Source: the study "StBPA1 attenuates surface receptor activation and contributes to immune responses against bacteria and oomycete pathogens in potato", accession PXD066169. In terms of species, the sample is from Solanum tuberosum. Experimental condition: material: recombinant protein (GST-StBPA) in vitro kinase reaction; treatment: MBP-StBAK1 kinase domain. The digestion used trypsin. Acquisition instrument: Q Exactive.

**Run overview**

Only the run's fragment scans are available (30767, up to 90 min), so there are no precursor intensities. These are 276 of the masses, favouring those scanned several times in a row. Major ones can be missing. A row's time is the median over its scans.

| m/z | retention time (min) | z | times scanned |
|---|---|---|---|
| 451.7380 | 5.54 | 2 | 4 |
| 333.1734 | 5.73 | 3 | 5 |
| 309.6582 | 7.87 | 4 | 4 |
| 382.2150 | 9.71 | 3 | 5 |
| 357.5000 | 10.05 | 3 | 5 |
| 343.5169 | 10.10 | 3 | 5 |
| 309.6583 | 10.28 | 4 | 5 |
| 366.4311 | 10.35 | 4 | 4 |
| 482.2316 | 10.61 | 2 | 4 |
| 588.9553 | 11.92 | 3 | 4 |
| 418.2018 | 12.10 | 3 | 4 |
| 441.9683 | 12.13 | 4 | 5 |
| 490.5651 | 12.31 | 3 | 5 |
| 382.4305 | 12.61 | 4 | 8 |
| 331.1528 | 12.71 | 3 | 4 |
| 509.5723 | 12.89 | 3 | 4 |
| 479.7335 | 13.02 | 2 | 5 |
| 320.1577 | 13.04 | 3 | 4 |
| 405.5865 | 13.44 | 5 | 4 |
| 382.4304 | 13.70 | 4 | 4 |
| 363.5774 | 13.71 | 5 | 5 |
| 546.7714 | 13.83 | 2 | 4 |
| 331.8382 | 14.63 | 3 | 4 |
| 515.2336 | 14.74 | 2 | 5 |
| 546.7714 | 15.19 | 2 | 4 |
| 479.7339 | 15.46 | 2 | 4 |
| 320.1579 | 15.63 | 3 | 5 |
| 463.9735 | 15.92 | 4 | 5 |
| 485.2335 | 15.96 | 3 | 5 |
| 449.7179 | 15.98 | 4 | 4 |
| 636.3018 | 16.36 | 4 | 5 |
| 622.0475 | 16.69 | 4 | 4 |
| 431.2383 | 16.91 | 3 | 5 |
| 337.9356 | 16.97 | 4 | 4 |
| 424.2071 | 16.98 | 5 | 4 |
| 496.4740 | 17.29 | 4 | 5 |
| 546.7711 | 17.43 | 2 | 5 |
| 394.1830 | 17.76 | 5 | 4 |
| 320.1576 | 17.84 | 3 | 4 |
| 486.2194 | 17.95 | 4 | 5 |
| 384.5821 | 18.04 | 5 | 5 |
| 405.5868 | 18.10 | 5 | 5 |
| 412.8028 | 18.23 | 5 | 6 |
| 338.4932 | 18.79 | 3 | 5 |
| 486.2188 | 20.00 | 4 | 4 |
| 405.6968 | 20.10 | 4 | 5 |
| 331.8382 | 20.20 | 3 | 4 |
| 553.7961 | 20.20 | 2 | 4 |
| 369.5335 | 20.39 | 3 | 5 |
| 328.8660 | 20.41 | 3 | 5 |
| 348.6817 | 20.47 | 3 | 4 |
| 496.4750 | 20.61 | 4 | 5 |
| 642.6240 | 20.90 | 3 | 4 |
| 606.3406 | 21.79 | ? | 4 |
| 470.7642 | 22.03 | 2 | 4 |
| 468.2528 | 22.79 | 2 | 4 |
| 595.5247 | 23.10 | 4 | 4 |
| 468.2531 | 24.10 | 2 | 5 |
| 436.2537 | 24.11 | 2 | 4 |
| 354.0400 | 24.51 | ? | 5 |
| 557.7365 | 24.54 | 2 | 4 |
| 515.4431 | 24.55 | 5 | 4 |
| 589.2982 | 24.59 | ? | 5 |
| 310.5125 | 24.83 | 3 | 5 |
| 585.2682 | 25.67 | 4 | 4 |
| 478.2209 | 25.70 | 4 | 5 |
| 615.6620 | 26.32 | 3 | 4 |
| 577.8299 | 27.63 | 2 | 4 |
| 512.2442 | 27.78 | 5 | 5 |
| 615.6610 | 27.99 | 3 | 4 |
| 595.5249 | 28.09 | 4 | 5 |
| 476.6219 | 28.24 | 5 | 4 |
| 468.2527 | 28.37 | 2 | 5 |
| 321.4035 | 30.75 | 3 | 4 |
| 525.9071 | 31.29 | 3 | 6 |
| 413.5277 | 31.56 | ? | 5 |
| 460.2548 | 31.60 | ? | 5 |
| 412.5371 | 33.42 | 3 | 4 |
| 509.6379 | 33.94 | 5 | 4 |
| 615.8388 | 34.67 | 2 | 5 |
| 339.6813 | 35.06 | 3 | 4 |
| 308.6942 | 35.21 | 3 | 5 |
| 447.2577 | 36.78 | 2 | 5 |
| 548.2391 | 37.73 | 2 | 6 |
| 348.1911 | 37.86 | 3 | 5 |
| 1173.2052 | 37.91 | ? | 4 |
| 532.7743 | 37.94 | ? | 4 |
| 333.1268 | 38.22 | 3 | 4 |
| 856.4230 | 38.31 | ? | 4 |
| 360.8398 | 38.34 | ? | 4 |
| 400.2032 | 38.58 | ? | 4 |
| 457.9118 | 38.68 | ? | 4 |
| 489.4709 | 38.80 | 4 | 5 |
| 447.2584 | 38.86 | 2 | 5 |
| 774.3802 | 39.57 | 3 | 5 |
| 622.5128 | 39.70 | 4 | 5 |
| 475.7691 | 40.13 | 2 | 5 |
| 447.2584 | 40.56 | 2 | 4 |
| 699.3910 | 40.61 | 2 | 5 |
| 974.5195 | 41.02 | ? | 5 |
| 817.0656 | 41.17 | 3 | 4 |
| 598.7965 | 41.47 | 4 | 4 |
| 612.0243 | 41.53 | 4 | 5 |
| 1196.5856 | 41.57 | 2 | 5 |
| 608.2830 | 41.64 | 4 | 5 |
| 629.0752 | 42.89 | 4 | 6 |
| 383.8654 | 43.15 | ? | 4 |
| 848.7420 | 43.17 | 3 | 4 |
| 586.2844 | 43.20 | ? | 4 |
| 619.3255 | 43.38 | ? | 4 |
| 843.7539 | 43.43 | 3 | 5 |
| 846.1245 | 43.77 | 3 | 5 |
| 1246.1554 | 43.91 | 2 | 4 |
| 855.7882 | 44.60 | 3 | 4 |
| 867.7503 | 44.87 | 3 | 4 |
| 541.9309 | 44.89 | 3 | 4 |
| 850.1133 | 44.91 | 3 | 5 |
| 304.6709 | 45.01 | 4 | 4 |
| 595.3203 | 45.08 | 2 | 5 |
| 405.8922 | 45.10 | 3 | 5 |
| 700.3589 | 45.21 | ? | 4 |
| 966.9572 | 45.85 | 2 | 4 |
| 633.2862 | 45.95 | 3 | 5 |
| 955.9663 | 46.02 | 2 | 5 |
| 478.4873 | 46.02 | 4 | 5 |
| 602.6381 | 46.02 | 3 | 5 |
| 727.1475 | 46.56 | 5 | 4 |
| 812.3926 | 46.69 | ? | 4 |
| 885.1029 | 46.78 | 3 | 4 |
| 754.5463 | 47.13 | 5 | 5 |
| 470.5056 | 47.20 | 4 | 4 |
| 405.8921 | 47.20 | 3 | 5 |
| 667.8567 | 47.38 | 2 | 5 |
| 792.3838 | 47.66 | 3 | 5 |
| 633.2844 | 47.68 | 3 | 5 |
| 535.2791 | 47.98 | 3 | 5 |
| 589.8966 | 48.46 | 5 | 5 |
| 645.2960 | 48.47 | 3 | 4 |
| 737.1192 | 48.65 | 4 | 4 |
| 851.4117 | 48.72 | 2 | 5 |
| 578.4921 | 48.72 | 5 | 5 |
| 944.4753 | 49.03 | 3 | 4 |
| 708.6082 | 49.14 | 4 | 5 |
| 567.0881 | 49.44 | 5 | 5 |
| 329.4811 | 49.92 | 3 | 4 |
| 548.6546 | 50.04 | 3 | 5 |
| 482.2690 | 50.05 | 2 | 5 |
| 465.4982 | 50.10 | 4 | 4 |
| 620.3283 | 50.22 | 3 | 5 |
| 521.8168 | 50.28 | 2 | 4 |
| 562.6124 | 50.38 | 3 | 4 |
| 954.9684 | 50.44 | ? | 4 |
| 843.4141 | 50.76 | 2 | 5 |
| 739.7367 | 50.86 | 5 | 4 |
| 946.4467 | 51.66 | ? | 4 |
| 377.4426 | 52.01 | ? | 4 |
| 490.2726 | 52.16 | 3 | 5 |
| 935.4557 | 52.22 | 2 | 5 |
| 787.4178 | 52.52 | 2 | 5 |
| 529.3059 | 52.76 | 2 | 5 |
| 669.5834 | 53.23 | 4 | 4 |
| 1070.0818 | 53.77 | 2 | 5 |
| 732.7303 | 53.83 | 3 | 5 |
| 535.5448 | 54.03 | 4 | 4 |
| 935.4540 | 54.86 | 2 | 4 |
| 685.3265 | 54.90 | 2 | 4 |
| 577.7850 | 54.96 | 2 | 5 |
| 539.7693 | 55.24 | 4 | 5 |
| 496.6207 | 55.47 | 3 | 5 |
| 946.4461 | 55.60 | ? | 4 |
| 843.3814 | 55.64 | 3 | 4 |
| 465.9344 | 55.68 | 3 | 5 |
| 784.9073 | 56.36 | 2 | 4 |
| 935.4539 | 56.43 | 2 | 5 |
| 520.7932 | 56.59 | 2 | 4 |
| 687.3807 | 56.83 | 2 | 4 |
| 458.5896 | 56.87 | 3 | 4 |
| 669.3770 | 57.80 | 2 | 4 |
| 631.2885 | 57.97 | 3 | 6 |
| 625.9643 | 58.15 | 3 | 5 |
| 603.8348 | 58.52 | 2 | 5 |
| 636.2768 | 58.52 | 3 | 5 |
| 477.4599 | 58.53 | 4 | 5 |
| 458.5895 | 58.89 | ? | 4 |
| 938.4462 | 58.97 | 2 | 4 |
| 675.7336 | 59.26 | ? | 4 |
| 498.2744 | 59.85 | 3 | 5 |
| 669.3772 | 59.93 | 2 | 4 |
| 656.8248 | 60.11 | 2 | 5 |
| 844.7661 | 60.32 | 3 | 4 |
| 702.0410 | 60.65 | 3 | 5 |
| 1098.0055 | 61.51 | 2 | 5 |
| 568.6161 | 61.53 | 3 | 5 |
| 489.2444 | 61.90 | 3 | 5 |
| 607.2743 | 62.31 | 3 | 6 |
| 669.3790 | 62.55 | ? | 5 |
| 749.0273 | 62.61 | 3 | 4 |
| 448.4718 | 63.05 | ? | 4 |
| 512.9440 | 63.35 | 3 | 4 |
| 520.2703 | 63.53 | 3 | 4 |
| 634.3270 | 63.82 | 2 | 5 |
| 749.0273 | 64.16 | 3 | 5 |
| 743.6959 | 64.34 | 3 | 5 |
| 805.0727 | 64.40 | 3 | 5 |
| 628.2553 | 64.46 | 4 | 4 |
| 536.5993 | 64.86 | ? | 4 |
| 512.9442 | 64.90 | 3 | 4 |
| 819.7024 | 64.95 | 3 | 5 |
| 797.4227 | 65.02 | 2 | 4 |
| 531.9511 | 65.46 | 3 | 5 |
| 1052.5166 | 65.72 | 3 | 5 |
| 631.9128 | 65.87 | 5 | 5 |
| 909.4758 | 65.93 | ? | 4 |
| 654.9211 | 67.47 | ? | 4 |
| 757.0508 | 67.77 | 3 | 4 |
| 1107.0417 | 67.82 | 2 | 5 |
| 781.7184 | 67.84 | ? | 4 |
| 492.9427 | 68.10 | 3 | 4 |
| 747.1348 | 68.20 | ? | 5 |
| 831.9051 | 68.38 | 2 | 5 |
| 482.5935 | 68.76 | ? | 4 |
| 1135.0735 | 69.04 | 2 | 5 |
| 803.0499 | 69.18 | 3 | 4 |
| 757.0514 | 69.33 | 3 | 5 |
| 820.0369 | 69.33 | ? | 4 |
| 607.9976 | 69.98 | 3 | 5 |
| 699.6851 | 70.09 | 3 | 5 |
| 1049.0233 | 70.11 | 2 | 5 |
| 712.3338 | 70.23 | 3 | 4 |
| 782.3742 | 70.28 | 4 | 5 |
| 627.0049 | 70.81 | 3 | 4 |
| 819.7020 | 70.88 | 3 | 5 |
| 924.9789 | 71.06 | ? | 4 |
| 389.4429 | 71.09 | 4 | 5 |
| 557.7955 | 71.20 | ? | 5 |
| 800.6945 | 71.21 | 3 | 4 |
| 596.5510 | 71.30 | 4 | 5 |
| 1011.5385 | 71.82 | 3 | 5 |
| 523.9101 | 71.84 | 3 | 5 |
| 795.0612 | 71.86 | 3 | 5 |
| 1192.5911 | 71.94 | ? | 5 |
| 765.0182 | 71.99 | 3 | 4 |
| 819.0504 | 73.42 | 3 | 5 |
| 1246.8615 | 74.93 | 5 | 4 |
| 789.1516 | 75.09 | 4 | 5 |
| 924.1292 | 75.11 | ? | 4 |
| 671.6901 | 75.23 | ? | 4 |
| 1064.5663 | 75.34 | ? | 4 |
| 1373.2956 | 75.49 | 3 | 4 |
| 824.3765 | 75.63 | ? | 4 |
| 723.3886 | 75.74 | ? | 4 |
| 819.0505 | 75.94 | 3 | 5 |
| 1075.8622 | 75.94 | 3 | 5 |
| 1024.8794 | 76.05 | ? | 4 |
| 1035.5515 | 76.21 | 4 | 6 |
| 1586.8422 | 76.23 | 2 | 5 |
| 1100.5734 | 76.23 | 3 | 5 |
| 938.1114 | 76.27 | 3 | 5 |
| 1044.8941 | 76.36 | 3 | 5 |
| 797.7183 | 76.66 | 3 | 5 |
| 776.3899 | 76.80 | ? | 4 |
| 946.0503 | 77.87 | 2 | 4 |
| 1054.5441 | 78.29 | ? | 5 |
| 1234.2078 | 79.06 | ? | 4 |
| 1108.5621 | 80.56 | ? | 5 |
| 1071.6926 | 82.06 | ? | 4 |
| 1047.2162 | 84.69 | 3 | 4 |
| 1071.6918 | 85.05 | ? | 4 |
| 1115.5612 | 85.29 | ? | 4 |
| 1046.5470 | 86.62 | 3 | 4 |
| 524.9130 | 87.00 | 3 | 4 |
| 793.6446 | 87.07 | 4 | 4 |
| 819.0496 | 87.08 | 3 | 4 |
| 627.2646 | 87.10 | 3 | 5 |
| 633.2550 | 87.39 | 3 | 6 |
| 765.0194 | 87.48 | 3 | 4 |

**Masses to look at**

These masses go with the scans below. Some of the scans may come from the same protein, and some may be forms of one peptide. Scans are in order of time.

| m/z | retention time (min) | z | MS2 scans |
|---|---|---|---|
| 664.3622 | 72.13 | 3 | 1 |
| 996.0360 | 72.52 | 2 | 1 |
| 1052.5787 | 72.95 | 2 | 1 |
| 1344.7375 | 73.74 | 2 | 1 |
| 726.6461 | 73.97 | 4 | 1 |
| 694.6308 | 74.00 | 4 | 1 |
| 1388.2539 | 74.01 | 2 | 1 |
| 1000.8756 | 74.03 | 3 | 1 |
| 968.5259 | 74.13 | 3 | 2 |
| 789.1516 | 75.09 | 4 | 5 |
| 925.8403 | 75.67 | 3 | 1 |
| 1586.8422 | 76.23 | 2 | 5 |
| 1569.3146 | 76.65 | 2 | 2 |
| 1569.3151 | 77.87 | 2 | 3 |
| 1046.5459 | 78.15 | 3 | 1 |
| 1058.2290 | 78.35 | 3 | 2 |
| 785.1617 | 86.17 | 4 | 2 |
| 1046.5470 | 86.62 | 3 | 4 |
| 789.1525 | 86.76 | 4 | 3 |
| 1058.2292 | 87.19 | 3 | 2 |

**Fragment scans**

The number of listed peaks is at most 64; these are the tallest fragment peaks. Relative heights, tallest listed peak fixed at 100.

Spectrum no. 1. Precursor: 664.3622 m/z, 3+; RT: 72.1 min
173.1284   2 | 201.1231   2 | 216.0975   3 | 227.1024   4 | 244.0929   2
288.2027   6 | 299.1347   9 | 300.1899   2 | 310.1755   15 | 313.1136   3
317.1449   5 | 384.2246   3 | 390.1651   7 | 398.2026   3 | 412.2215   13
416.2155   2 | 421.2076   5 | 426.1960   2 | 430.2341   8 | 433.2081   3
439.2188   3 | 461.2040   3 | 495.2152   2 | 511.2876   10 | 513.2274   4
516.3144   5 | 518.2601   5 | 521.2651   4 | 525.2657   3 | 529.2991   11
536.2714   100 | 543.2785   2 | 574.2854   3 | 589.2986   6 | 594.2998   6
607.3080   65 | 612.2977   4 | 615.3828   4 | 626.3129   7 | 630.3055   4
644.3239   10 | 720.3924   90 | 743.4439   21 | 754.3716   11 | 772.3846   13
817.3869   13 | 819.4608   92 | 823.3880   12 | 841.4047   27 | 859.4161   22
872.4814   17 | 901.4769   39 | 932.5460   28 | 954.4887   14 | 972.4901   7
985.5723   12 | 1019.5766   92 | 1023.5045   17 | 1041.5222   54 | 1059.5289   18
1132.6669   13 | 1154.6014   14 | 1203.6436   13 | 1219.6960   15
Plausible peptides:
1) SGATIVDQSISIVLAPEYK (confidence 0.99)
Ion assignments:
173.1284	internal SI-CO
201.1231	internal SI
216.0975	b3
227.1024	internal PE
244.0929	internal DQ
299.1347	b4-H2O
300.1899	internal SIV
310.1755	y2
317.1449	b4
390.1651	internal PEY
412.2215	b5-H2O
416.2155	internal QSIS
421.2076	y3-H2O
430.2341	b5
439.2188	y3
461.2040	internal APEY
511.2876	b6-H2O
518.2601	y4-H2O
529.2991	b6
536.2714	y4
589.2986	y5-H2O
607.3080	y5
626.3129	b7-H2O
644.3239	b7
720.3924	y6
754.3716	b8-H2O
772.3846	b8
819.4608	y7
841.4047	b9-H2O
859.4161	b9
932.5460	y8
954.4887	b10-H2O
972.4901	b10
1019.5766	y9
1041.5222	b11-H2O
1059.5289	b11
1132.6669	y10
1154.6014	b12-H2O
1219.6960	y11

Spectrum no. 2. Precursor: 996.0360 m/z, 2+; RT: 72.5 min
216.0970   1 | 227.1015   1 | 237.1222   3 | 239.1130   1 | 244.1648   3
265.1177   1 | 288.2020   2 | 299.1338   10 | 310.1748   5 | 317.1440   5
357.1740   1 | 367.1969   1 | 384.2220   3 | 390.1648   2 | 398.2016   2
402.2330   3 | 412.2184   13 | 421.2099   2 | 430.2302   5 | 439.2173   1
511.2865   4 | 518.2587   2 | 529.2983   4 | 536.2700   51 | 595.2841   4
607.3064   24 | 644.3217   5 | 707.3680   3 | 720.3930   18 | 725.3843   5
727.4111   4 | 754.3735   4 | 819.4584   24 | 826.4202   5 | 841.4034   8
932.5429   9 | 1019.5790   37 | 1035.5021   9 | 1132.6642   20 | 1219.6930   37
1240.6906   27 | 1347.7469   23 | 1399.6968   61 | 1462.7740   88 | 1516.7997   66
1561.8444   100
The same neutral mass as scan 1, at another charge and at about the same time. Recurring here: scan 1's y4, y5, y6, y7, y8, y9, y10 and y11.
Plausible peptides:
1) SGATIVDQSISIVLAPEYK (confidence 0.99)
Ion assignments:
216.0970	b3
227.1015	internal PE
299.1338	b4-H2O
310.1748	y2
317.1440	b4
390.1648	internal PEY
402.2330	a5
412.2184	b5-H2O
421.2099	y3-H2O
430.2302	b5
439.2173	y3
511.2865	b6-H2O
518.2587	y4-H2O
529.2983	b6
536.2700	y4
607.3064	y5
644.3217	b7
720.3930	y6
754.3735	b8-H2O
819.4584	y7
841.4034	b9-H2O
932.5429	y8
1019.5790	y9
1132.6642	y10
1219.6930	y11
1347.7469	y12
1462.7740	y13
1561.8444	y14

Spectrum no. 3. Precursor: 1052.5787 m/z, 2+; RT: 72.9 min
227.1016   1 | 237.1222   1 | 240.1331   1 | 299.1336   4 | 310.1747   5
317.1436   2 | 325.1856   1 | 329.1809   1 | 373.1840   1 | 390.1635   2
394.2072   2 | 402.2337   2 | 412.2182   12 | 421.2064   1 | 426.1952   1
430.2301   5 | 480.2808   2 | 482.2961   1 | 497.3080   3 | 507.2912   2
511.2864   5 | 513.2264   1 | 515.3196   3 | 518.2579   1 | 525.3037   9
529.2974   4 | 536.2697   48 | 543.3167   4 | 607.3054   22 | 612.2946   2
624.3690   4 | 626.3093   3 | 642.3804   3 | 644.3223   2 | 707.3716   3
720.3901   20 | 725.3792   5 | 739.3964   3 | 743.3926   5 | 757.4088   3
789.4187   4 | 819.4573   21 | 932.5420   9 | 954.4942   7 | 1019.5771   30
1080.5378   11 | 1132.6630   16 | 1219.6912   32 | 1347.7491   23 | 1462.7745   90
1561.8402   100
Compared with scan 1, the neutral mass is about 113.08 Da heavier. Shared peaks include scan 1's y4, y5, y6, y7, y8, y9, y10 and y11. Shifted by that mass: scan 1's b3 to 329.1809 (b4 here), b4 to 430.2301 (b5 here), b5 to 543.3167 (b6 here), b6 to 642.3804 (b7 here), b7 to 757.4088 (b8 here).
Plausible peptides:
1) LSGATIVDQSISIVLAPEYK (confidence 0.99)
Ion assignments:
227.1016	internal PE
240.1331	b3-H2O
310.1747	y2
317.1436	internal SGAT
329.1809	b4
390.1635	internal PEY
402.2337	a5
412.2182	b5-H2O
421.2064	y3-H2O
430.2301	b5
515.3196	a6
518.2579	y4-H2O
525.3037	b6-H2O
536.2697	y4
543.3167	b6
607.3054	y5
624.3690	b7-H2O
642.3804	b7
720.3901	y6
739.3964	b8-H2O
757.4088	b8
819.4573	y7
932.5420	y8
954.4942	b10-H2O
1019.5771	y9
1132.6630	y10
1219.6912	y11
1347.7491	y12
1462.7745	y13
1561.8402	y14

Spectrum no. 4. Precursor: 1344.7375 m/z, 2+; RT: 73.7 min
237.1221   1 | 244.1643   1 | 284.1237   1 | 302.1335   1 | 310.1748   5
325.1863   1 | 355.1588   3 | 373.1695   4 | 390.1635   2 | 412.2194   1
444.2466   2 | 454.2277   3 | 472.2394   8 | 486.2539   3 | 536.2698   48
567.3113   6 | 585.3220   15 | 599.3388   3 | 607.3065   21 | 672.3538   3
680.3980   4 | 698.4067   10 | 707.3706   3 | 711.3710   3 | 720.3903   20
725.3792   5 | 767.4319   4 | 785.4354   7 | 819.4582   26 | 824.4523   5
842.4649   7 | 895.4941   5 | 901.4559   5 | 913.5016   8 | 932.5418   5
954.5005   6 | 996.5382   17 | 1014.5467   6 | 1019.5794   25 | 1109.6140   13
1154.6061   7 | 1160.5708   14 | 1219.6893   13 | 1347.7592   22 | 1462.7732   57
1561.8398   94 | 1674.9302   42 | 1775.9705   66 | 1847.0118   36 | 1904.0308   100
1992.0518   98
Compared with scan 3, this peptide measures about 584.32 Da heavier. Shared peaks include that scan's y6, y7, y8, y9, y11, y12, y13 and y14. Shifted by that mass: scan 3's b4 to 913.5016 (b10 here), b5 to 1014.5467 (b11 here).
Plausible peptides:
1) AETAVLLSGATIVDQSISIVLAPEYK (confidence 0.99)
Ion assignments:
284.1237	b3-H2O
302.1335	b3
310.1748	y2
355.1588	b4-H2O
373.1695	b4
390.1635	internal PEY
444.2466	a5
454.2277	b5-H2O
472.2394	b5
536.2698	y4
567.3113	b6-H2O
585.3220	b6
607.3065	y5
680.3980	b7-H2O
698.4067	b7
720.3903	y6
767.4319	b8-H2O
785.4354	b8
819.4582	y7
824.4523	b9-H2O
842.4649	b9
913.5016	b10
932.5418	y8
996.5382	b11-H2O
1014.5467	b11
1019.5794	y9
1109.6140	b12-H2O
1219.6893	y11
1347.7592	y12
1462.7732	y13
1561.8398	y14
1674.9302	y15
1775.9705	y16
1847.0118	y17
1904.0308	y18

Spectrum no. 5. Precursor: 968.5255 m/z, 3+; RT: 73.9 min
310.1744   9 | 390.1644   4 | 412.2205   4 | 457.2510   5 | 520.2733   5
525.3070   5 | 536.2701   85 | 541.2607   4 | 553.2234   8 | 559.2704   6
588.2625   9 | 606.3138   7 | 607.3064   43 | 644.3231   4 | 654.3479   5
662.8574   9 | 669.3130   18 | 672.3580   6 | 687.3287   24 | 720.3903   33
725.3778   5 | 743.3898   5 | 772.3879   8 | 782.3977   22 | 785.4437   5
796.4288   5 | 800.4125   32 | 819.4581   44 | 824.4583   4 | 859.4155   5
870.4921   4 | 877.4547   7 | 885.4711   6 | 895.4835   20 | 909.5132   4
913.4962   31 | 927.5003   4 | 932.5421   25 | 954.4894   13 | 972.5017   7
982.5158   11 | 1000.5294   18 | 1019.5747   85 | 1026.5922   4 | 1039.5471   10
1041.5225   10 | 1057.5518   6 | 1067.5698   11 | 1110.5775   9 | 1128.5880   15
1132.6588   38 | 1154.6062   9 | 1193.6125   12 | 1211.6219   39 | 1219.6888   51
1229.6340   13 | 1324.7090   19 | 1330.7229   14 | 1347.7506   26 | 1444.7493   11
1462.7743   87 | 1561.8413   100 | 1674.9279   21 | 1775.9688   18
Against scan 4, this peptide measures about 215.09 Da heavier. Recurring here: scan 4's y8, y9, y11, y12, y13, y14, y15 and y16. Moved by the same mass: that scan's b4 to 588.2625 (b6 here), b5 to 687.3287 (b7 here), b6 to 800.4125 (b8 here), b7 to 913.4962 (b9 here), b8 to 1000.5294 (b10 here).
Plausible peptides:
1) QSAETAVLLSGATIVDQSISIVLAPEYK (confidence 0.99)
Ion assignments:
310.1744	y2
390.1644	internal PEY
536.2701	y4
588.2625	b6
607.3064	y5
669.3130	b7-H2O
687.3287	b7
720.3903	y6
782.3977	b8-H2O
800.4125	b8
819.4581	y7
895.4835	b9-H2O
913.4962	b9
932.5421	y8
982.5158	b10-H2O
1000.5294	b10
1019.5747	y9
1039.5471	b11-H2O
1057.5518	b11
1110.5775	b12-H2O
1128.5880	b12
1132.6588	y10
1211.6219	b13-H2O
1219.6888	y11
1229.6340	b13
1324.7090	b14-H2O
1330.7229	y12-NH3
1347.7506	y12
1462.7743	y13
1561.8413	y14
1674.9279	y15
1775.9688	y16

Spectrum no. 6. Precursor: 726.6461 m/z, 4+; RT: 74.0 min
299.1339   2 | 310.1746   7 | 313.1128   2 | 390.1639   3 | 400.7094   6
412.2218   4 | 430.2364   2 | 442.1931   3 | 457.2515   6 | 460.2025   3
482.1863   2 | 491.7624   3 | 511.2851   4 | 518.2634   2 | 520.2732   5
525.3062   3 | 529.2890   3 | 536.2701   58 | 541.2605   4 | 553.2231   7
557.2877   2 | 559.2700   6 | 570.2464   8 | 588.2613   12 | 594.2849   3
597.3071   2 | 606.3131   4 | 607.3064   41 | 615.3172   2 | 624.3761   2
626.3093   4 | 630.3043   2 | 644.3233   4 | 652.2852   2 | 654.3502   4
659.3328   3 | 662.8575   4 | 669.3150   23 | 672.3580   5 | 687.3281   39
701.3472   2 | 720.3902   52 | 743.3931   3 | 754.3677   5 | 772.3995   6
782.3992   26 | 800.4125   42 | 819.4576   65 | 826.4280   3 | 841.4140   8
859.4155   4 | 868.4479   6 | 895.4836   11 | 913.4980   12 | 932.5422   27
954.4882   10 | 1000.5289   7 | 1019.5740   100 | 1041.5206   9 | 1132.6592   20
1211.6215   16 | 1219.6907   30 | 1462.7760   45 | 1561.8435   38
The same neutral mass as scan 5, in a different charge state and at about the same time. Shared peaks include scan 5's y6, y7, y8, y9, y10, y11, y13 and y14.
Plausible peptides:
1) QSAETAVLLSGATIVDQSISIVLAPEYK (confidence 0.99)
Ion assignments:
310.1746	y2
390.1639	internal PEY
518.2634	y4-H2O
536.2701	y4
570.2464	b6-H2O
588.2613	b6
607.3064	y5
659.3328	a7
669.3150	b7-H2O
687.3281	b7
720.3902	y6
782.3992	b8-H2O
800.4125	b8
819.4576	y7
895.4836	b9-H2O
913.4980	b9
932.5422	y8
1000.5289	b10
1019.5740	y9
1132.6592	y10
1211.6215	b13-H2O
1219.6907	y11
1462.7760	y13
1561.8435	y14

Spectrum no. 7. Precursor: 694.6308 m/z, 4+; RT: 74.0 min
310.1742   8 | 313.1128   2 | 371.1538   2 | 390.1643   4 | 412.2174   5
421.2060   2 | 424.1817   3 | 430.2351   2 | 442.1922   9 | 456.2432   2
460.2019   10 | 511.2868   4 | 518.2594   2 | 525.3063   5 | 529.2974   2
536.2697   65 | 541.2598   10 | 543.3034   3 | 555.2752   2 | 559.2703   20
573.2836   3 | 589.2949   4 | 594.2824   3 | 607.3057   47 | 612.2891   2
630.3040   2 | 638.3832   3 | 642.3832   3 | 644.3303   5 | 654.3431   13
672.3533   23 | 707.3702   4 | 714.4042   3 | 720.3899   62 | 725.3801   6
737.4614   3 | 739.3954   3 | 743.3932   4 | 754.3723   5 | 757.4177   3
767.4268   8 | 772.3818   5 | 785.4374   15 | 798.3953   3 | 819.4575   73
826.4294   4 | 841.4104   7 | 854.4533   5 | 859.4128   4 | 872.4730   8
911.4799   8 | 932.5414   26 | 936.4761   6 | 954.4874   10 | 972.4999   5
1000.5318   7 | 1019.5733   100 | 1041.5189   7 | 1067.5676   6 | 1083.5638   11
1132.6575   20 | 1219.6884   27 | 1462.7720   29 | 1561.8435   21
Relative to scan 4, this peptide measures about 87.03 Da heavier. The peaks in common include scan 4's y5, y6, y7, y8, y9, y11, y13 and y14. Moved by the same mass: that scan's b4 to 460.2019 (b5 here), b5 to 559.2703 (b6 here), b6 to 672.3533 (b7 here), b7 to 785.4374 (b8 here), b8 to 872.4730 (b9 here).
Plausible peptides:
1) SAETAVLLSGATIVDQSISIVLAPEYK (confidence 0.99)
Ion assignments:
310.1742	y2
371.1538	b4-H2O
390.1643	internal PEY
421.2060	y3-H2O
442.1922	b5-H2O
456.2432	internal IVDQ
460.2019	b5
518.2594	y4-H2O
536.2697	y4
541.2598	b6-H2O
559.2703	b6
589.2949	y5-H2O
607.3057	y5
654.3431	b7-H2O
672.3533	b7
720.3899	y6
767.4268	b8-H2O
785.4374	b8
819.4575	y7
854.4533	b9-H2O
872.4730	b9
911.4799	b10-H2O
932.5414	y8
1000.5318	b11
1019.5733	y9
1083.5638	b12-H2O
1132.6575	y10
1219.6884	y11
1462.7720	y13
1561.8435	y14

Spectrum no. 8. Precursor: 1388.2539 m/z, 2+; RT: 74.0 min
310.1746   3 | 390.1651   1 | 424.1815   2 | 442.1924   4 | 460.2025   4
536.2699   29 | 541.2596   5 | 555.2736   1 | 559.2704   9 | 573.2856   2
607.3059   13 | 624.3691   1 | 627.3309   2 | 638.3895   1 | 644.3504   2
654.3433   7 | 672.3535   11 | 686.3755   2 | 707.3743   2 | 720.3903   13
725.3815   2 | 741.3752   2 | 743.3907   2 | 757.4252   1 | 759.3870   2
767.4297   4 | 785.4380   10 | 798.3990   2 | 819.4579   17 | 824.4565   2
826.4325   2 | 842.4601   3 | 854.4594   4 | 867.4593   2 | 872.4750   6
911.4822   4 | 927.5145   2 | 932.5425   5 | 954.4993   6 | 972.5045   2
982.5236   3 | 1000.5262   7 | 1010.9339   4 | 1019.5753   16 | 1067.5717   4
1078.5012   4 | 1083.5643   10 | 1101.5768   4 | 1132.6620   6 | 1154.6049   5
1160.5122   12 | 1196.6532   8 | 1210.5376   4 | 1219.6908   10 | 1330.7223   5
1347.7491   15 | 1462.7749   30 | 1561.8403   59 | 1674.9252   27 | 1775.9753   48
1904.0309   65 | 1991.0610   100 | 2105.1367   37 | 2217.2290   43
The same neutral mass as scan 7, in a different charge state and at about the same time. Shared peaks include that scan's y6, y7, y8, y9, y10, y11, y13 and y14.
Plausible peptides:
1) SAETAVLLSGATIVDQSISIVLAPEYK (confidence 0.99)
Ion assignments:
310.1746	y2
390.1651	internal PEY
442.1924	b5-H2O
460.2025	b5
536.2699	y4
541.2596	b6-H2O
559.2704	b6
607.3059	y5
654.3433	b7-H2O
672.3535	b7
720.3903	y6
767.4297	b8-H2O
785.4380	b8
819.4579	y7
854.4594	b9-H2O
872.4750	b9
911.4822	b10-H2O
932.5425	y8
982.5236	b11-H2O
1000.5262	b11
1019.5753	y9
1083.5643	b12-H2O
1101.5768	b12
1132.6620	y10
1196.6532	b13-H2O
1219.6908	y11
1330.7223	y12-NH3
1347.7491	y12
1462.7749	y13
1561.8403	y14
1674.9252	y15
1775.9753	y16
1904.0309	y18
1991.0610	y19
2217.2290	y21

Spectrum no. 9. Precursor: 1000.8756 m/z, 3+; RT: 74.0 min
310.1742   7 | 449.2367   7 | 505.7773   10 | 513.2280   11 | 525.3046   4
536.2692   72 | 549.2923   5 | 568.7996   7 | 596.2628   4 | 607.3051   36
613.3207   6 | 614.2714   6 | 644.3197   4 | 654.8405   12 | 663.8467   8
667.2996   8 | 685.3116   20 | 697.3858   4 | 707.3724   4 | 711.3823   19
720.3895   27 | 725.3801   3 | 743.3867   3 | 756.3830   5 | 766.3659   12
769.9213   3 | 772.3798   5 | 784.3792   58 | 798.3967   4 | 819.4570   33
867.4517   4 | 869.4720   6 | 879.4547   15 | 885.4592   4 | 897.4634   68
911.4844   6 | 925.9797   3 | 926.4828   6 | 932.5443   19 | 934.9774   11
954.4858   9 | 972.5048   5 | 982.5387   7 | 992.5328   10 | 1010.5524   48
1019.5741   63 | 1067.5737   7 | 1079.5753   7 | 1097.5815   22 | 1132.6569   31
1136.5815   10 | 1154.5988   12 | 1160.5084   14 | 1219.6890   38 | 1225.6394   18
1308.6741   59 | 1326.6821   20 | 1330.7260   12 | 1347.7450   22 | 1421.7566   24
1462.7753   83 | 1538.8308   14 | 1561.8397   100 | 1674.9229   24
Relative to scan 6, this peptide measures about 97.05 Da heavier. The peaks in common include scan 6's y6, y7, y8, y9, y10, y11, y13 and y14. Moved by the same mass: scan 6's b6 to 685.3116 (b7 here), b7 to 784.3792 (b8 here), b8 to 897.4634 (b9 here), b9 to 1010.5524 (b10 here), b10 to 1097.5815 (b11 here).
Plausible peptides:
1) PQSAETAVLLSGATIVDQSISIVLAPEYK (confidence 0.99)
Ion assignments:
310.1742	y2
513.2280	b5
536.2692	y4
596.2628	b6-H2O
607.3051	y5
614.2714	b6
667.2996	b7-H2O
685.3116	b7
720.3895	y6
756.3830	a8
766.3659	b8-H2O
784.3792	b8
819.4570	y7
869.4720	a9
879.4547	b9-H2O
897.4634	b9
932.5443	y8
992.5328	b10-H2O
1010.5524	b10
1019.5741	y9
1079.5753	b11-H2O
1097.5815	b11
1132.6569	y10
1136.5815	b12-H2O
1154.5988	b12
1219.6890	y11
1225.6394	b13
1308.6741	b14-H2O
1326.6821	b14
1330.7260	y12-NH3
1347.7450	y12
1421.7566	b15-H2O
1462.7753	y13
1538.8308	b16
1561.8397	y14
1674.9229	y15

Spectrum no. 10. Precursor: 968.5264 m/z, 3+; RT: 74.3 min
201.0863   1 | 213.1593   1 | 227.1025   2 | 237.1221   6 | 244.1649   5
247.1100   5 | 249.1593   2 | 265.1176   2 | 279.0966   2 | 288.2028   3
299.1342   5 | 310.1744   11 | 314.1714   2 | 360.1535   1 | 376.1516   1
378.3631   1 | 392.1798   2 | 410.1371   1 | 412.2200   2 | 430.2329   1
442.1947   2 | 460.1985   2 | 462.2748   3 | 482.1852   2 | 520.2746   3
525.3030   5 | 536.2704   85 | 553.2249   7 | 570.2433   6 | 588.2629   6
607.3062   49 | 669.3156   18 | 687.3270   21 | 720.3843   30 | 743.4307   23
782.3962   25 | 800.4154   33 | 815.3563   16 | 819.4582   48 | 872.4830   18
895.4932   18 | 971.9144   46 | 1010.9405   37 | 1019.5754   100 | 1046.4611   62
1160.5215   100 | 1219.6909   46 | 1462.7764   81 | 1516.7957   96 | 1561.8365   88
Same neutral mass as scan 6, at another charge and at about the same time. Recurring here: that scan's y4, y5, y6, y7, y9, y11, y13 and y14.
Plausible peptides:
1) QSAETAVLLSGATIVDQSISIVLAPEYK (confidence 0.90)
Ion assignments:
201.0863	internal AE
213.1593	internal VL
227.1025	internal PE
310.1744	y2
536.2704	y4
570.2433	b6-H2O
588.2629	b6
607.3062	y5
669.3156	b7-H2O
687.3270	b7
720.3843	y6
782.3962	b8-H2O
800.4154	b8
819.4582	y7
895.4932	b9-H2O
1019.5754	y9
1219.6909	y11
1462.7764	y13
1561.8365	y14

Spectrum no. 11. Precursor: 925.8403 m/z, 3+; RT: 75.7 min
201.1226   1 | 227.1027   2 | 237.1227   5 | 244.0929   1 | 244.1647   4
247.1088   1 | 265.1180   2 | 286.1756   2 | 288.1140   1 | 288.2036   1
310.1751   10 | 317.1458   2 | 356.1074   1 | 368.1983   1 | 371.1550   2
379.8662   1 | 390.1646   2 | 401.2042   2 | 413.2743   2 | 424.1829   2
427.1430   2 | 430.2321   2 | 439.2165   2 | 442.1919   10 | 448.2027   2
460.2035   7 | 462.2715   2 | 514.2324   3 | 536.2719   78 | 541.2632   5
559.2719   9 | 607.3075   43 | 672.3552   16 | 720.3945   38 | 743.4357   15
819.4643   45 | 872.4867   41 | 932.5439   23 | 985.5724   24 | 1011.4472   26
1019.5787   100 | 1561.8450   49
The same neutral mass as scan 7, in a different charge state, but 2 min later. Shared peaks include that scan's y2, y4, y5, y6, y7, y8, y9 and y14.
Plausible peptides:
1) SAETAVLLSGATIVDQSISIVLAPEYK (confidence 0.99)
Ion assignments:
201.1226	internal LS
227.1027	internal PE
244.0929	internal DQ
286.1756	internal ATI
288.1140	b3
310.1751	y2
317.1458	internal SGAT
371.1550	b4-H2O
390.1646	internal PEY
401.2042	internal ETAV
413.2743	internal VLLS
439.2165	y3
442.1919	b5-H2O
460.2035	b5
536.2719	y4
541.2632	b6-H2O
559.2719	b6
607.3075	y5
672.3552	b7
720.3945	y6
819.4643	y7
932.5439	y8
1019.5787	y9
1561.8450	y14

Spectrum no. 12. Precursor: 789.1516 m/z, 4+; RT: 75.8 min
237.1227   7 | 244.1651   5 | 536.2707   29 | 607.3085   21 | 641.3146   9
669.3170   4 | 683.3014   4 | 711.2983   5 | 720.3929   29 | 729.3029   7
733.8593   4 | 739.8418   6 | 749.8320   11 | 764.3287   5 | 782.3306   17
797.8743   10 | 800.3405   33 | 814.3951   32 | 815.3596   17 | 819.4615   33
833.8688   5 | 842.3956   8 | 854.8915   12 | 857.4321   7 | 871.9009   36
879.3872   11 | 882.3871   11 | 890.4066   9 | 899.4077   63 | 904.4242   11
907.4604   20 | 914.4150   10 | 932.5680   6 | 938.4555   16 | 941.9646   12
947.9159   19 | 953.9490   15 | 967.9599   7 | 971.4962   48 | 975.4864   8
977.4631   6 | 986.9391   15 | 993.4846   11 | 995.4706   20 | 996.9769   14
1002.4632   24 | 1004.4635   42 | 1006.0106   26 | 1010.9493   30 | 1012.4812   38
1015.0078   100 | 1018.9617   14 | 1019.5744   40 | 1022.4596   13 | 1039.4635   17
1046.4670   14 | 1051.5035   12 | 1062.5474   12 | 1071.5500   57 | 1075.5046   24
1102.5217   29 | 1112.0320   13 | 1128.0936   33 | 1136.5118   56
Plausible peptides:
1) DPQSAETAVLLSGATIVDQSISIVLAPEYK + a calcium ion in place of two protons (+37.947 Da) (site open) (confidence 0.40)
Ion assignments:
536.2707	y4
607.3085	y5
711.2983	b7-H2O
720.3929	y6
729.3029	b7
782.3306	b8-H2O
800.3405	b8
819.4615	y7
882.3871	b9-NH3
899.4077	b9
907.4604	y16^2+
971.4962	y18^2+
995.4706	b10-NH3
1006.0106	y19-H2O^2+
1015.0078	y19^2+
1019.5744	y9
1062.5474	y20-H2O^2+
1071.5500	y20^2+
1128.0936	y21^2+

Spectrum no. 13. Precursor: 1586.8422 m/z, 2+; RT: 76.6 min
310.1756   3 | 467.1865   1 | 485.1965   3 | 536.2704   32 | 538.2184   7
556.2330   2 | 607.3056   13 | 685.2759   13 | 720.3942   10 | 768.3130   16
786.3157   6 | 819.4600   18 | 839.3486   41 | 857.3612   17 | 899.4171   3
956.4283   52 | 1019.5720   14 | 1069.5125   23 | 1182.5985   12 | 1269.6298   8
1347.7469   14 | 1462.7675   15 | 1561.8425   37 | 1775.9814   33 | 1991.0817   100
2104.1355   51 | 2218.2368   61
Against scan 9, the neutral mass is about 172.06 Da heavier. The peaks in common include that scan's y4, y5, y6, y7, y9, y12, y13 and y14. Moved by the same mass: scan 9's b7 to 857.3612 (b8 here), b8 to 956.4283 (b9 here), b9 to 1069.5125 (b10 here), b10 to 1182.5985 (b11 here), b11 to 1269.6298 (b12 here).
Plausible peptides:
1) (cam)-DPQSAETAVLLSGATIVDQSISIVLAPEYK (confidence 0.70)
Ion assignments:
310.1756	y2
467.1865	b4-H2O
485.1965	b4
536.2704	y4
538.2184	b5-H2O
556.2330	b5
607.3056	y5
685.2759	b6
720.3942	y6
768.3130	b7-H2O
786.3157	b7
819.4600	y7
839.3486	b8-H2O
857.3612	b8
956.4283	b9
1019.5720	y9
1069.5125	b10
1182.5985	b11
1269.6298	b12
1347.7469	y12
1462.7675	y13
1561.8425	y14
1775.9814	y16
1991.0817	y19
2104.1355	y20

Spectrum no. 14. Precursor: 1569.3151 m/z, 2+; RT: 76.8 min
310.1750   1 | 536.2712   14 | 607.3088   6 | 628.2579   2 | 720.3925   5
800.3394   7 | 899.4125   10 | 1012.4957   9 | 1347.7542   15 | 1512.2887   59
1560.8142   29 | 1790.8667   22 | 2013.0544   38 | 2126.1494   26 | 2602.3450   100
Plausible peptides:
1) DPQSAETAVLLSGATIVDQSISIVLAPEYK plus a sodium ion in place of a proton (+21.982 Da), site not determined (confidence 0.40)
Ion assignments:
310.1750	y2
536.2712	y4
607.3088	y5
628.2579	b6
720.3925	y6
800.3394	b8
899.4125	b9
1012.4957	b10
1347.7542	y12
1560.8142	precursor-NH3^2+
1790.8667	b18
2013.0544	y19
2126.1494	y20
2602.3450	b26

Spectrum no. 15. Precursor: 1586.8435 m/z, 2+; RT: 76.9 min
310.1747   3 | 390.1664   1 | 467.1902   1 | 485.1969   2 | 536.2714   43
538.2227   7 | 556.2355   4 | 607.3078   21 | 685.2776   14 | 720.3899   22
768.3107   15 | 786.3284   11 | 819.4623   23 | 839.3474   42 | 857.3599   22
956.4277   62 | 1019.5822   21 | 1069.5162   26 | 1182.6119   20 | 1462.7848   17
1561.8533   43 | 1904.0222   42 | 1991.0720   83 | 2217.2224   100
Plausible peptides:
1) (cam)-DPQSAETAVLLSGATIVDQSISIVLAPEYK (confidence 0.20)
2) D(cam)PQSAETAVLLSGATIVDQSISIVLAPEYK (confidence 0.15)
Localization is not certain.
Ion assignments under the best match:
310.1747	y2
390.1664	internal PEY
467.1902	b4-H2O
485.1969	b4
536.2714	y4
538.2227	b5-H2O
556.2355	b5
607.3078	y5
685.2776	b6
720.3899	y6
768.3107	b7-H2O
786.3284	b7
819.4623	y7
839.3474	b8-H2O
857.3599	b8
956.4277	b9
1019.5822	y9
1069.5162	b10
1182.6119	b11
1462.7848	y13
1561.8533	y14
1904.0222	y18
1991.0720	y19
2217.2224	y21

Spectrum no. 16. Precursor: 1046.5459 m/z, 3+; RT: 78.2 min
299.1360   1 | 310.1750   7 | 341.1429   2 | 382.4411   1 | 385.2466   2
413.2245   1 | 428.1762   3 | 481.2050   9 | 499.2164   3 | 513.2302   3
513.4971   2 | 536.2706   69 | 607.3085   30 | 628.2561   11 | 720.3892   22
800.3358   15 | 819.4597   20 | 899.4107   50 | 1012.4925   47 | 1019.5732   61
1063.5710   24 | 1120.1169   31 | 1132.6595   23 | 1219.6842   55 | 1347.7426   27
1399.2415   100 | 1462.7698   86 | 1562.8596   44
Compared with scan 9, the neutral mass is about 137.01 Da heavier. The peaks in common include scan 9's y4, y5, y6, y7, y9, y10, y11 and y12.
Plausible peptides:
1) DPQSAETAVLLSGATIVDQSISIVLAPEYK with a sodium ion in place of a proton (+21.982 Da); the site is not settled (confidence 0.90)
Ion assignments:
310.1750	y2
341.1429	b3
385.2466	internal TAVL
428.1762	b4
481.2050	b5-H2O
499.2164	b5
513.2302	internal PQSAE
536.2706	y4
607.3085	y5
628.2561	b6
720.3892	y6
800.3358	b8
819.4597	y7
899.4107	b9
1012.4925	b10
1019.5732	y9
1063.5710	y20^2+
1120.1169	y21^2+
1132.6595	y10
1219.6842	y11
1347.7426	y12
1399.2415	y27^2+

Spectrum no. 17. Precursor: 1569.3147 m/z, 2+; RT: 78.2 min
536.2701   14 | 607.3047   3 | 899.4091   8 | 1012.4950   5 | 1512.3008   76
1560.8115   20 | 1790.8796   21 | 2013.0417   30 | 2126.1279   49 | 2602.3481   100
Plausible peptides:
1) DPQSAETAVLLSGATIVDQSISIVLAPEYK with a sodium ion in place of a proton (+21.982 Da); the site is not settled (confidence 0.40)
Ion assignments:
536.2701	y4
607.3047	y5
899.4091	b9
1012.4950	b10
1560.8115	precursor-NH3^2+
1790.8796	b18
2013.0417	y19
2126.1279	y20
2602.3481	b26

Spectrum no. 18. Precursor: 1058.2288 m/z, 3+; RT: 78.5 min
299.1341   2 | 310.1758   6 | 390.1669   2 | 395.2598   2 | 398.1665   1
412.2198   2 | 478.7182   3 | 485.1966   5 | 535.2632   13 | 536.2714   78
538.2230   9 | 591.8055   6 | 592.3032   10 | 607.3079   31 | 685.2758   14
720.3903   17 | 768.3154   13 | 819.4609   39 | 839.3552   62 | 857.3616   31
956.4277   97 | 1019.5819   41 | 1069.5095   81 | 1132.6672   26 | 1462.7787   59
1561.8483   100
Compared with scan 16, this peptide measures about 35.05 Da heavier. Shared peaks include that scan's y2, y4, y5, y6, y7, y9 and y10.
Plausible peptides:
1) (cam)-DPQSAETAVLLSGATIVDQSISIVLAPEYK (confidence 0.60)
2) D(cam)PQSAETAVLLSGATIVDQSISIVLAPEYK (confidence 0.15)
Localization is not certain.
Ion assignments under the best match:
310.1758	y2
390.1669	internal PEY
398.1665	b3
485.1966	b4
536.2714	y4
538.2230	b5-H2O
607.3079	y5
685.2758	b6
720.3903	y6
768.3154	b7-H2O
819.4609	y7
839.3552	b8-H2O
857.3616	b8
956.4277	b9
1019.5819	y9
1069.5095	b10
1132.6672	y10
1462.7787	y13
1561.8483	y14

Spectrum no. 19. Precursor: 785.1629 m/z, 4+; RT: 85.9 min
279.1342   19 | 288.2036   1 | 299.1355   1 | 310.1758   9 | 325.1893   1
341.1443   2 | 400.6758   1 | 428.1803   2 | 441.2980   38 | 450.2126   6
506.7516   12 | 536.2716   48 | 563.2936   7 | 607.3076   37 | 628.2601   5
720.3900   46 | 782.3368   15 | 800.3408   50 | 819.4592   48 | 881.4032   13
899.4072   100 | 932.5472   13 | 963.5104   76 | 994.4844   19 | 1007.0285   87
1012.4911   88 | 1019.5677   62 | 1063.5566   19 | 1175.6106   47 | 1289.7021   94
The same neutral mass as scan 16, at another charge, but 8 min later. Shared peaks include scan 16's b9, b10, y2, y4, y5, y6, y7 and y9.
Plausible peptides:
1) DPQSAETAVLLSGATIVDQSISIVLAPEYK, carrying a sodium ion in place of a proton (+21.982 Da) at an undetermined site (confidence 0.90)
Ion assignments:
310.1758	y2
341.1443	b3
428.1803	b4
536.2716	y4
607.3076	y5
628.2601	b6
720.3900	y6
782.3368	b8-H2O
800.3408	b8
819.4592	y7
881.4032	b9-H2O
899.4072	b9
932.5472	y8
963.5104	y18^2+
994.4844	b10-H2O
1007.0285	y19^2+
1012.4911	b10
1019.5677	y9

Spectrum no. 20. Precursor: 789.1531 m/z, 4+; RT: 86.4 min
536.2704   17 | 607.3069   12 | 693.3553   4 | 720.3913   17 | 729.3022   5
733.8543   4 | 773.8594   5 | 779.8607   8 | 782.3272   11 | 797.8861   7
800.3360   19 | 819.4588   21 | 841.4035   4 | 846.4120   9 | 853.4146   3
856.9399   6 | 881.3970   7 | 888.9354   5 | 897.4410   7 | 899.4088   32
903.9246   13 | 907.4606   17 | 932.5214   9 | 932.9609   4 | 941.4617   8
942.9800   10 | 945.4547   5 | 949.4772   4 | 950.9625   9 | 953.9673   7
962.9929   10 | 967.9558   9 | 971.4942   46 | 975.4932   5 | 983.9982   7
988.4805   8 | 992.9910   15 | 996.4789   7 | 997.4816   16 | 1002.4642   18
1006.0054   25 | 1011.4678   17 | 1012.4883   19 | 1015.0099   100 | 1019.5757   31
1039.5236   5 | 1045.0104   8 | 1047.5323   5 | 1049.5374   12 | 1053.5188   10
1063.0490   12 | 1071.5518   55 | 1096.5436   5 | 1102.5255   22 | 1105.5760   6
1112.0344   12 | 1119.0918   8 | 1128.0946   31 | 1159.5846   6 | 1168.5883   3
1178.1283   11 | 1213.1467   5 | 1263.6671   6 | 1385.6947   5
Plausible peptides: none found

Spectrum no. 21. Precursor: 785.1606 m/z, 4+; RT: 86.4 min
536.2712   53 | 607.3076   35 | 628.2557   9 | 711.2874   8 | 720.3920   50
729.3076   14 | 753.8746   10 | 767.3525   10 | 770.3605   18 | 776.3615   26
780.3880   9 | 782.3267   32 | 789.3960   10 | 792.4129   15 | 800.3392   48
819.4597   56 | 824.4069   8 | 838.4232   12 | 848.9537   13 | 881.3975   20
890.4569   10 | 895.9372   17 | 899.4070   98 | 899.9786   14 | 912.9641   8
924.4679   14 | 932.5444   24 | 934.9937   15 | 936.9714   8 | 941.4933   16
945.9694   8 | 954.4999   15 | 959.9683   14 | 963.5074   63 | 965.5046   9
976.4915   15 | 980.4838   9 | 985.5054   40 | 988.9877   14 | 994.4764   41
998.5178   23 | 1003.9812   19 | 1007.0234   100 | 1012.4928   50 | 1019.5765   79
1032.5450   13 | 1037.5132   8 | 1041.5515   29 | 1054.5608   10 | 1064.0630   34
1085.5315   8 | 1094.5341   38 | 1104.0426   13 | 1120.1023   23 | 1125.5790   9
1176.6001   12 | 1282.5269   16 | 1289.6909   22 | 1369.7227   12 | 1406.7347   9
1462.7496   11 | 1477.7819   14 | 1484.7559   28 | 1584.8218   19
The same neutral mass as scan 16, at another charge, but 8 min later. Recurring here: scan 16's b9, b10, y4, y5, y6, y7, y9 and y21^2+.
Plausible peptides:
1) DPQSAETAVLLSGATIVDQSISIVLAPEYK, carrying a sodium ion in place of a proton (+21.982 Da) at an undetermined site (confidence 0.90)
Ion assignments:
536.2712	y4
607.3076	y5
628.2557	b6
711.2874	b7-H2O
720.3920	y6
729.3076	b7
782.3267	b8-H2O
792.4129	y14^2+
800.3392	b8
819.4597	y7
848.9537	y15^2+
881.3975	b9-H2O
899.4070	b9
932.5444	y8
934.9937	y17^2+
954.4999	y18-H2O^2+
963.5074	y18^2+
994.4764	b10-H2O
998.5178	y19-NH3^2+
1007.0234	y19^2+
1012.4928	b10
1019.5765	y9
1054.5608	y20-H2O^2+
1120.1023	y21^2+
1125.5790	b11
1484.7559	y13

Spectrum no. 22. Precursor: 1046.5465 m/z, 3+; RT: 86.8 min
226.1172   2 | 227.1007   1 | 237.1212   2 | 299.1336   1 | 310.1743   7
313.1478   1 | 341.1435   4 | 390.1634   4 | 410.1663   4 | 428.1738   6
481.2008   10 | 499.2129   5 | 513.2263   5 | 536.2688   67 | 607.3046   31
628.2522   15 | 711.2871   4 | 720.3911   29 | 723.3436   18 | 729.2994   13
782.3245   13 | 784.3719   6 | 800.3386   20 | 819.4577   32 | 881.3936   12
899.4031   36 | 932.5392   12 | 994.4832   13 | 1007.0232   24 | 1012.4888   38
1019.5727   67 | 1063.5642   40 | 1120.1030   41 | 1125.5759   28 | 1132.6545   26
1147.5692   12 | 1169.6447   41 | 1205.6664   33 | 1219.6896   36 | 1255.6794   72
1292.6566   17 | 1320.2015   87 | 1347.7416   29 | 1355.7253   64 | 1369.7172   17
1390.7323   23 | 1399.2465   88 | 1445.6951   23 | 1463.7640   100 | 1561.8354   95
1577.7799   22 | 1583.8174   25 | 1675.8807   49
The same precursor as scan 16, but 9 min later. Shared peaks include that scan's y7, y9, y10, y11, y12, y20^2+, y21^2+ and y27^2+.
Plausible peptides:
1) DPQSAETAVLLSGATIVDQSISIVLAPEYK + a sodium ion in place of a proton (+21.982 Da) (site open) (confidence 0.90)
Ion assignments:
226.1172	internal PQ
227.1007	internal PE
310.1743	y2
313.1478	a3
341.1435	b3
390.1634	internal PEY
410.1663	b4-H2O
428.1738	b4
481.2008	b5-H2O
499.2129	b5
513.2263	internal PQSAE
536.2688	y4
607.3046	y5
628.2522	b6
711.2871	b7-H2O
720.3911	y6
729.2994	b7
782.3245	b8-H2O
800.3386	b8
819.4577	y7
881.3936	b9-H2O
899.4031	b9
932.5392	y8
994.4832	b10-H2O
1007.0232	y19^2+
1012.4888	b10
1019.5727	y9
1063.5642	y20^2+
1120.1030	y21^2+
1125.5759	b11
1132.6545	y10
1169.6447	y22^2+
1219.6896	y11
1255.6794	y24^2+
1320.2015	y25^2+
1347.7416	y12
1355.7253	y26^2+
1390.7323	y27-NH3^2+
1399.2465	y27^2+
1583.8174	y14

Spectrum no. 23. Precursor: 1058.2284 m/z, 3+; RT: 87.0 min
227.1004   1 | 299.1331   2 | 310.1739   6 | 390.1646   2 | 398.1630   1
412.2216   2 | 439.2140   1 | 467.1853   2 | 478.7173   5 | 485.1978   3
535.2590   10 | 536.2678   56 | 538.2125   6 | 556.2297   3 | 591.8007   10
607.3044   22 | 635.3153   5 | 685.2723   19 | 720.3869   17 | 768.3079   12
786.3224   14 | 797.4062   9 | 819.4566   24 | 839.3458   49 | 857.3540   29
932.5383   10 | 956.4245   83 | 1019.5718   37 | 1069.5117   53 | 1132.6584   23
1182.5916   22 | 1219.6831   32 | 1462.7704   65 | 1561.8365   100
Plausible peptides:
1) (cam)-DPQSAETAVLLSGATIVDQSISIVLAPEYK (confidence 0.40)
2) D(cam)PQSAETAVLLSGATIVDQSISIVLAPEYK (confidence 0.25)
Localization is not certain.
Ion assignments under the best match:
227.1004	internal PE
310.1739	y2
390.1646	internal PEY
398.1630	b3
439.2140	y3
467.1853	b4-H2O
485.1978	b4
536.2678	y4
556.2297	b5
607.3044	y5
685.2723	b6
720.3869	y6
768.3079	b7-H2O
786.3224	b7
819.4566	y7
839.3458	b8-H2O
857.3540	b8
932.5383	y8
956.4245	b9
1019.5718	y9
1069.5117	b10
1132.6584	y10
1182.5916	b11
1219.6831	y11
1462.7704	y13
1561.8365	y14

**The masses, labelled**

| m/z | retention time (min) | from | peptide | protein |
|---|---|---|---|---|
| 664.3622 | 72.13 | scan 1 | SGATIVDQSISIVLAPEYK | Nucleic acid binding protein (M1CKN2) |
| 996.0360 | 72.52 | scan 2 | SGATIVDQSISIVLAPEYK | Nucleic acid binding protein (M1CKN2) |
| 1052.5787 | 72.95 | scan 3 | LSGATIVDQSISIVLAPEYK | Nucleic acid binding protein (M1CKN2) |
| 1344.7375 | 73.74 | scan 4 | AETAVLLSGATIVDQSISIVLAPEYK | Nucleic acid binding protein (M1CKN2) |
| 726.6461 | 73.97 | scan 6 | QSAETAVLLSGATIVDQSISIVLAPEYK | Nucleic acid binding protein (M1CKN2) |
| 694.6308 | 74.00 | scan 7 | SAETAVLLSGATIVDQSISIVLAPEYK | Nucleic acid binding protein (M1CKN2) |
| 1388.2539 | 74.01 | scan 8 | SAETAVLLSGATIVDQSISIVLAPEYK | Nucleic acid binding protein (M1CKN2) |
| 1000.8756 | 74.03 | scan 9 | PQSAETAVLLSGATIVDQSISIVLAPEYK | Nucleic acid binding protein (M1CKN2) |
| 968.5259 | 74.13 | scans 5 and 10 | QSAETAVLLSGATIVDQSISIVLAPEYK | Nucleic acid binding protein (M1CKN2) |
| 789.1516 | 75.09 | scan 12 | DPQSAETAVLLSGATIVDQSISIVLAPEYK + a calcium ion in place of two protons (+37.947 Da) (site open) (only a guess) | Nucleic acid binding protein (M1CKN2), if the peptide is right |
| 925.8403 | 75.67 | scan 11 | SAETAVLLSGATIVDQSISIVLAPEYK | Nucleic acid binding protein (M1CKN2) |
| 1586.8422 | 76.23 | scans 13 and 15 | (cam)-DPQSAETAVLLSGATIVDQSISIVLAPEYK (uncertain) | Nucleic acid binding protein (M1CKN2), if the peptide is right |
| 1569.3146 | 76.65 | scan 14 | DPQSAETAVLLSGATIVDQSISIVLAPEYK and a sodium ion in place of a proton (+21.982 Da), position not fixed by the fragments (only a guess) | Nucleic acid binding protein (M1CKN2), if the peptide is right |
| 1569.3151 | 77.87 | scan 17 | DPQSAETAVLLSGATIVDQSISIVLAPEYK + a sodium ion in place of a proton (+21.982 Da) (site open) (only a guess) | Nucleic acid binding protein (M1CKN2), if the peptide is right |
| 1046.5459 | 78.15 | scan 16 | DPQSAETAVLLSGATIVDQSISIVLAPEYK with a sodium ion in place of a proton (+21.982 Da); the site is not settled | Nucleic acid binding protein (M1CKN2) |
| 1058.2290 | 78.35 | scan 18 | (cam)-DPQSAETAVLLSGATIVDQSISIVLAPEYK (uncertain) | Nucleic acid binding protein (M1CKN2), if the peptide is right |
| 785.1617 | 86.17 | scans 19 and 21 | DPQSAETAVLLSGATIVDQSISIVLAPEYK and a sodium ion in place of a proton (+21.982 Da), position not fixed by the fragments | Nucleic acid binding protein (M1CKN2) |
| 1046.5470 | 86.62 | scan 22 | DPQSAETAVLLSGATIVDQSISIVLAPEYK + a sodium ion in place of a proton (+21.982 Da) (site open) | Nucleic acid binding protein (M1CKN2) |
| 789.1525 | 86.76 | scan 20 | no label | - |
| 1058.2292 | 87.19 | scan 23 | (cam)-DPQSAETAVLLSGATIVDQSISIVLAPEYK (only a guess) | Nucleic acid binding protein (M1CKN2), if the peptide is right |

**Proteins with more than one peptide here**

- Scans 1, 2, 3, 4, 5, 6, 7, 8, 9, 10, 11, 16, 19, 21 and 22: 7 peptides of Nucleic acid binding protein (LOC102601596, M1CKN2). These scans cover residues 51-80 of its 340 residues. Scans 12, 13, 14, 15, 17, 18 and 23 may belong here too.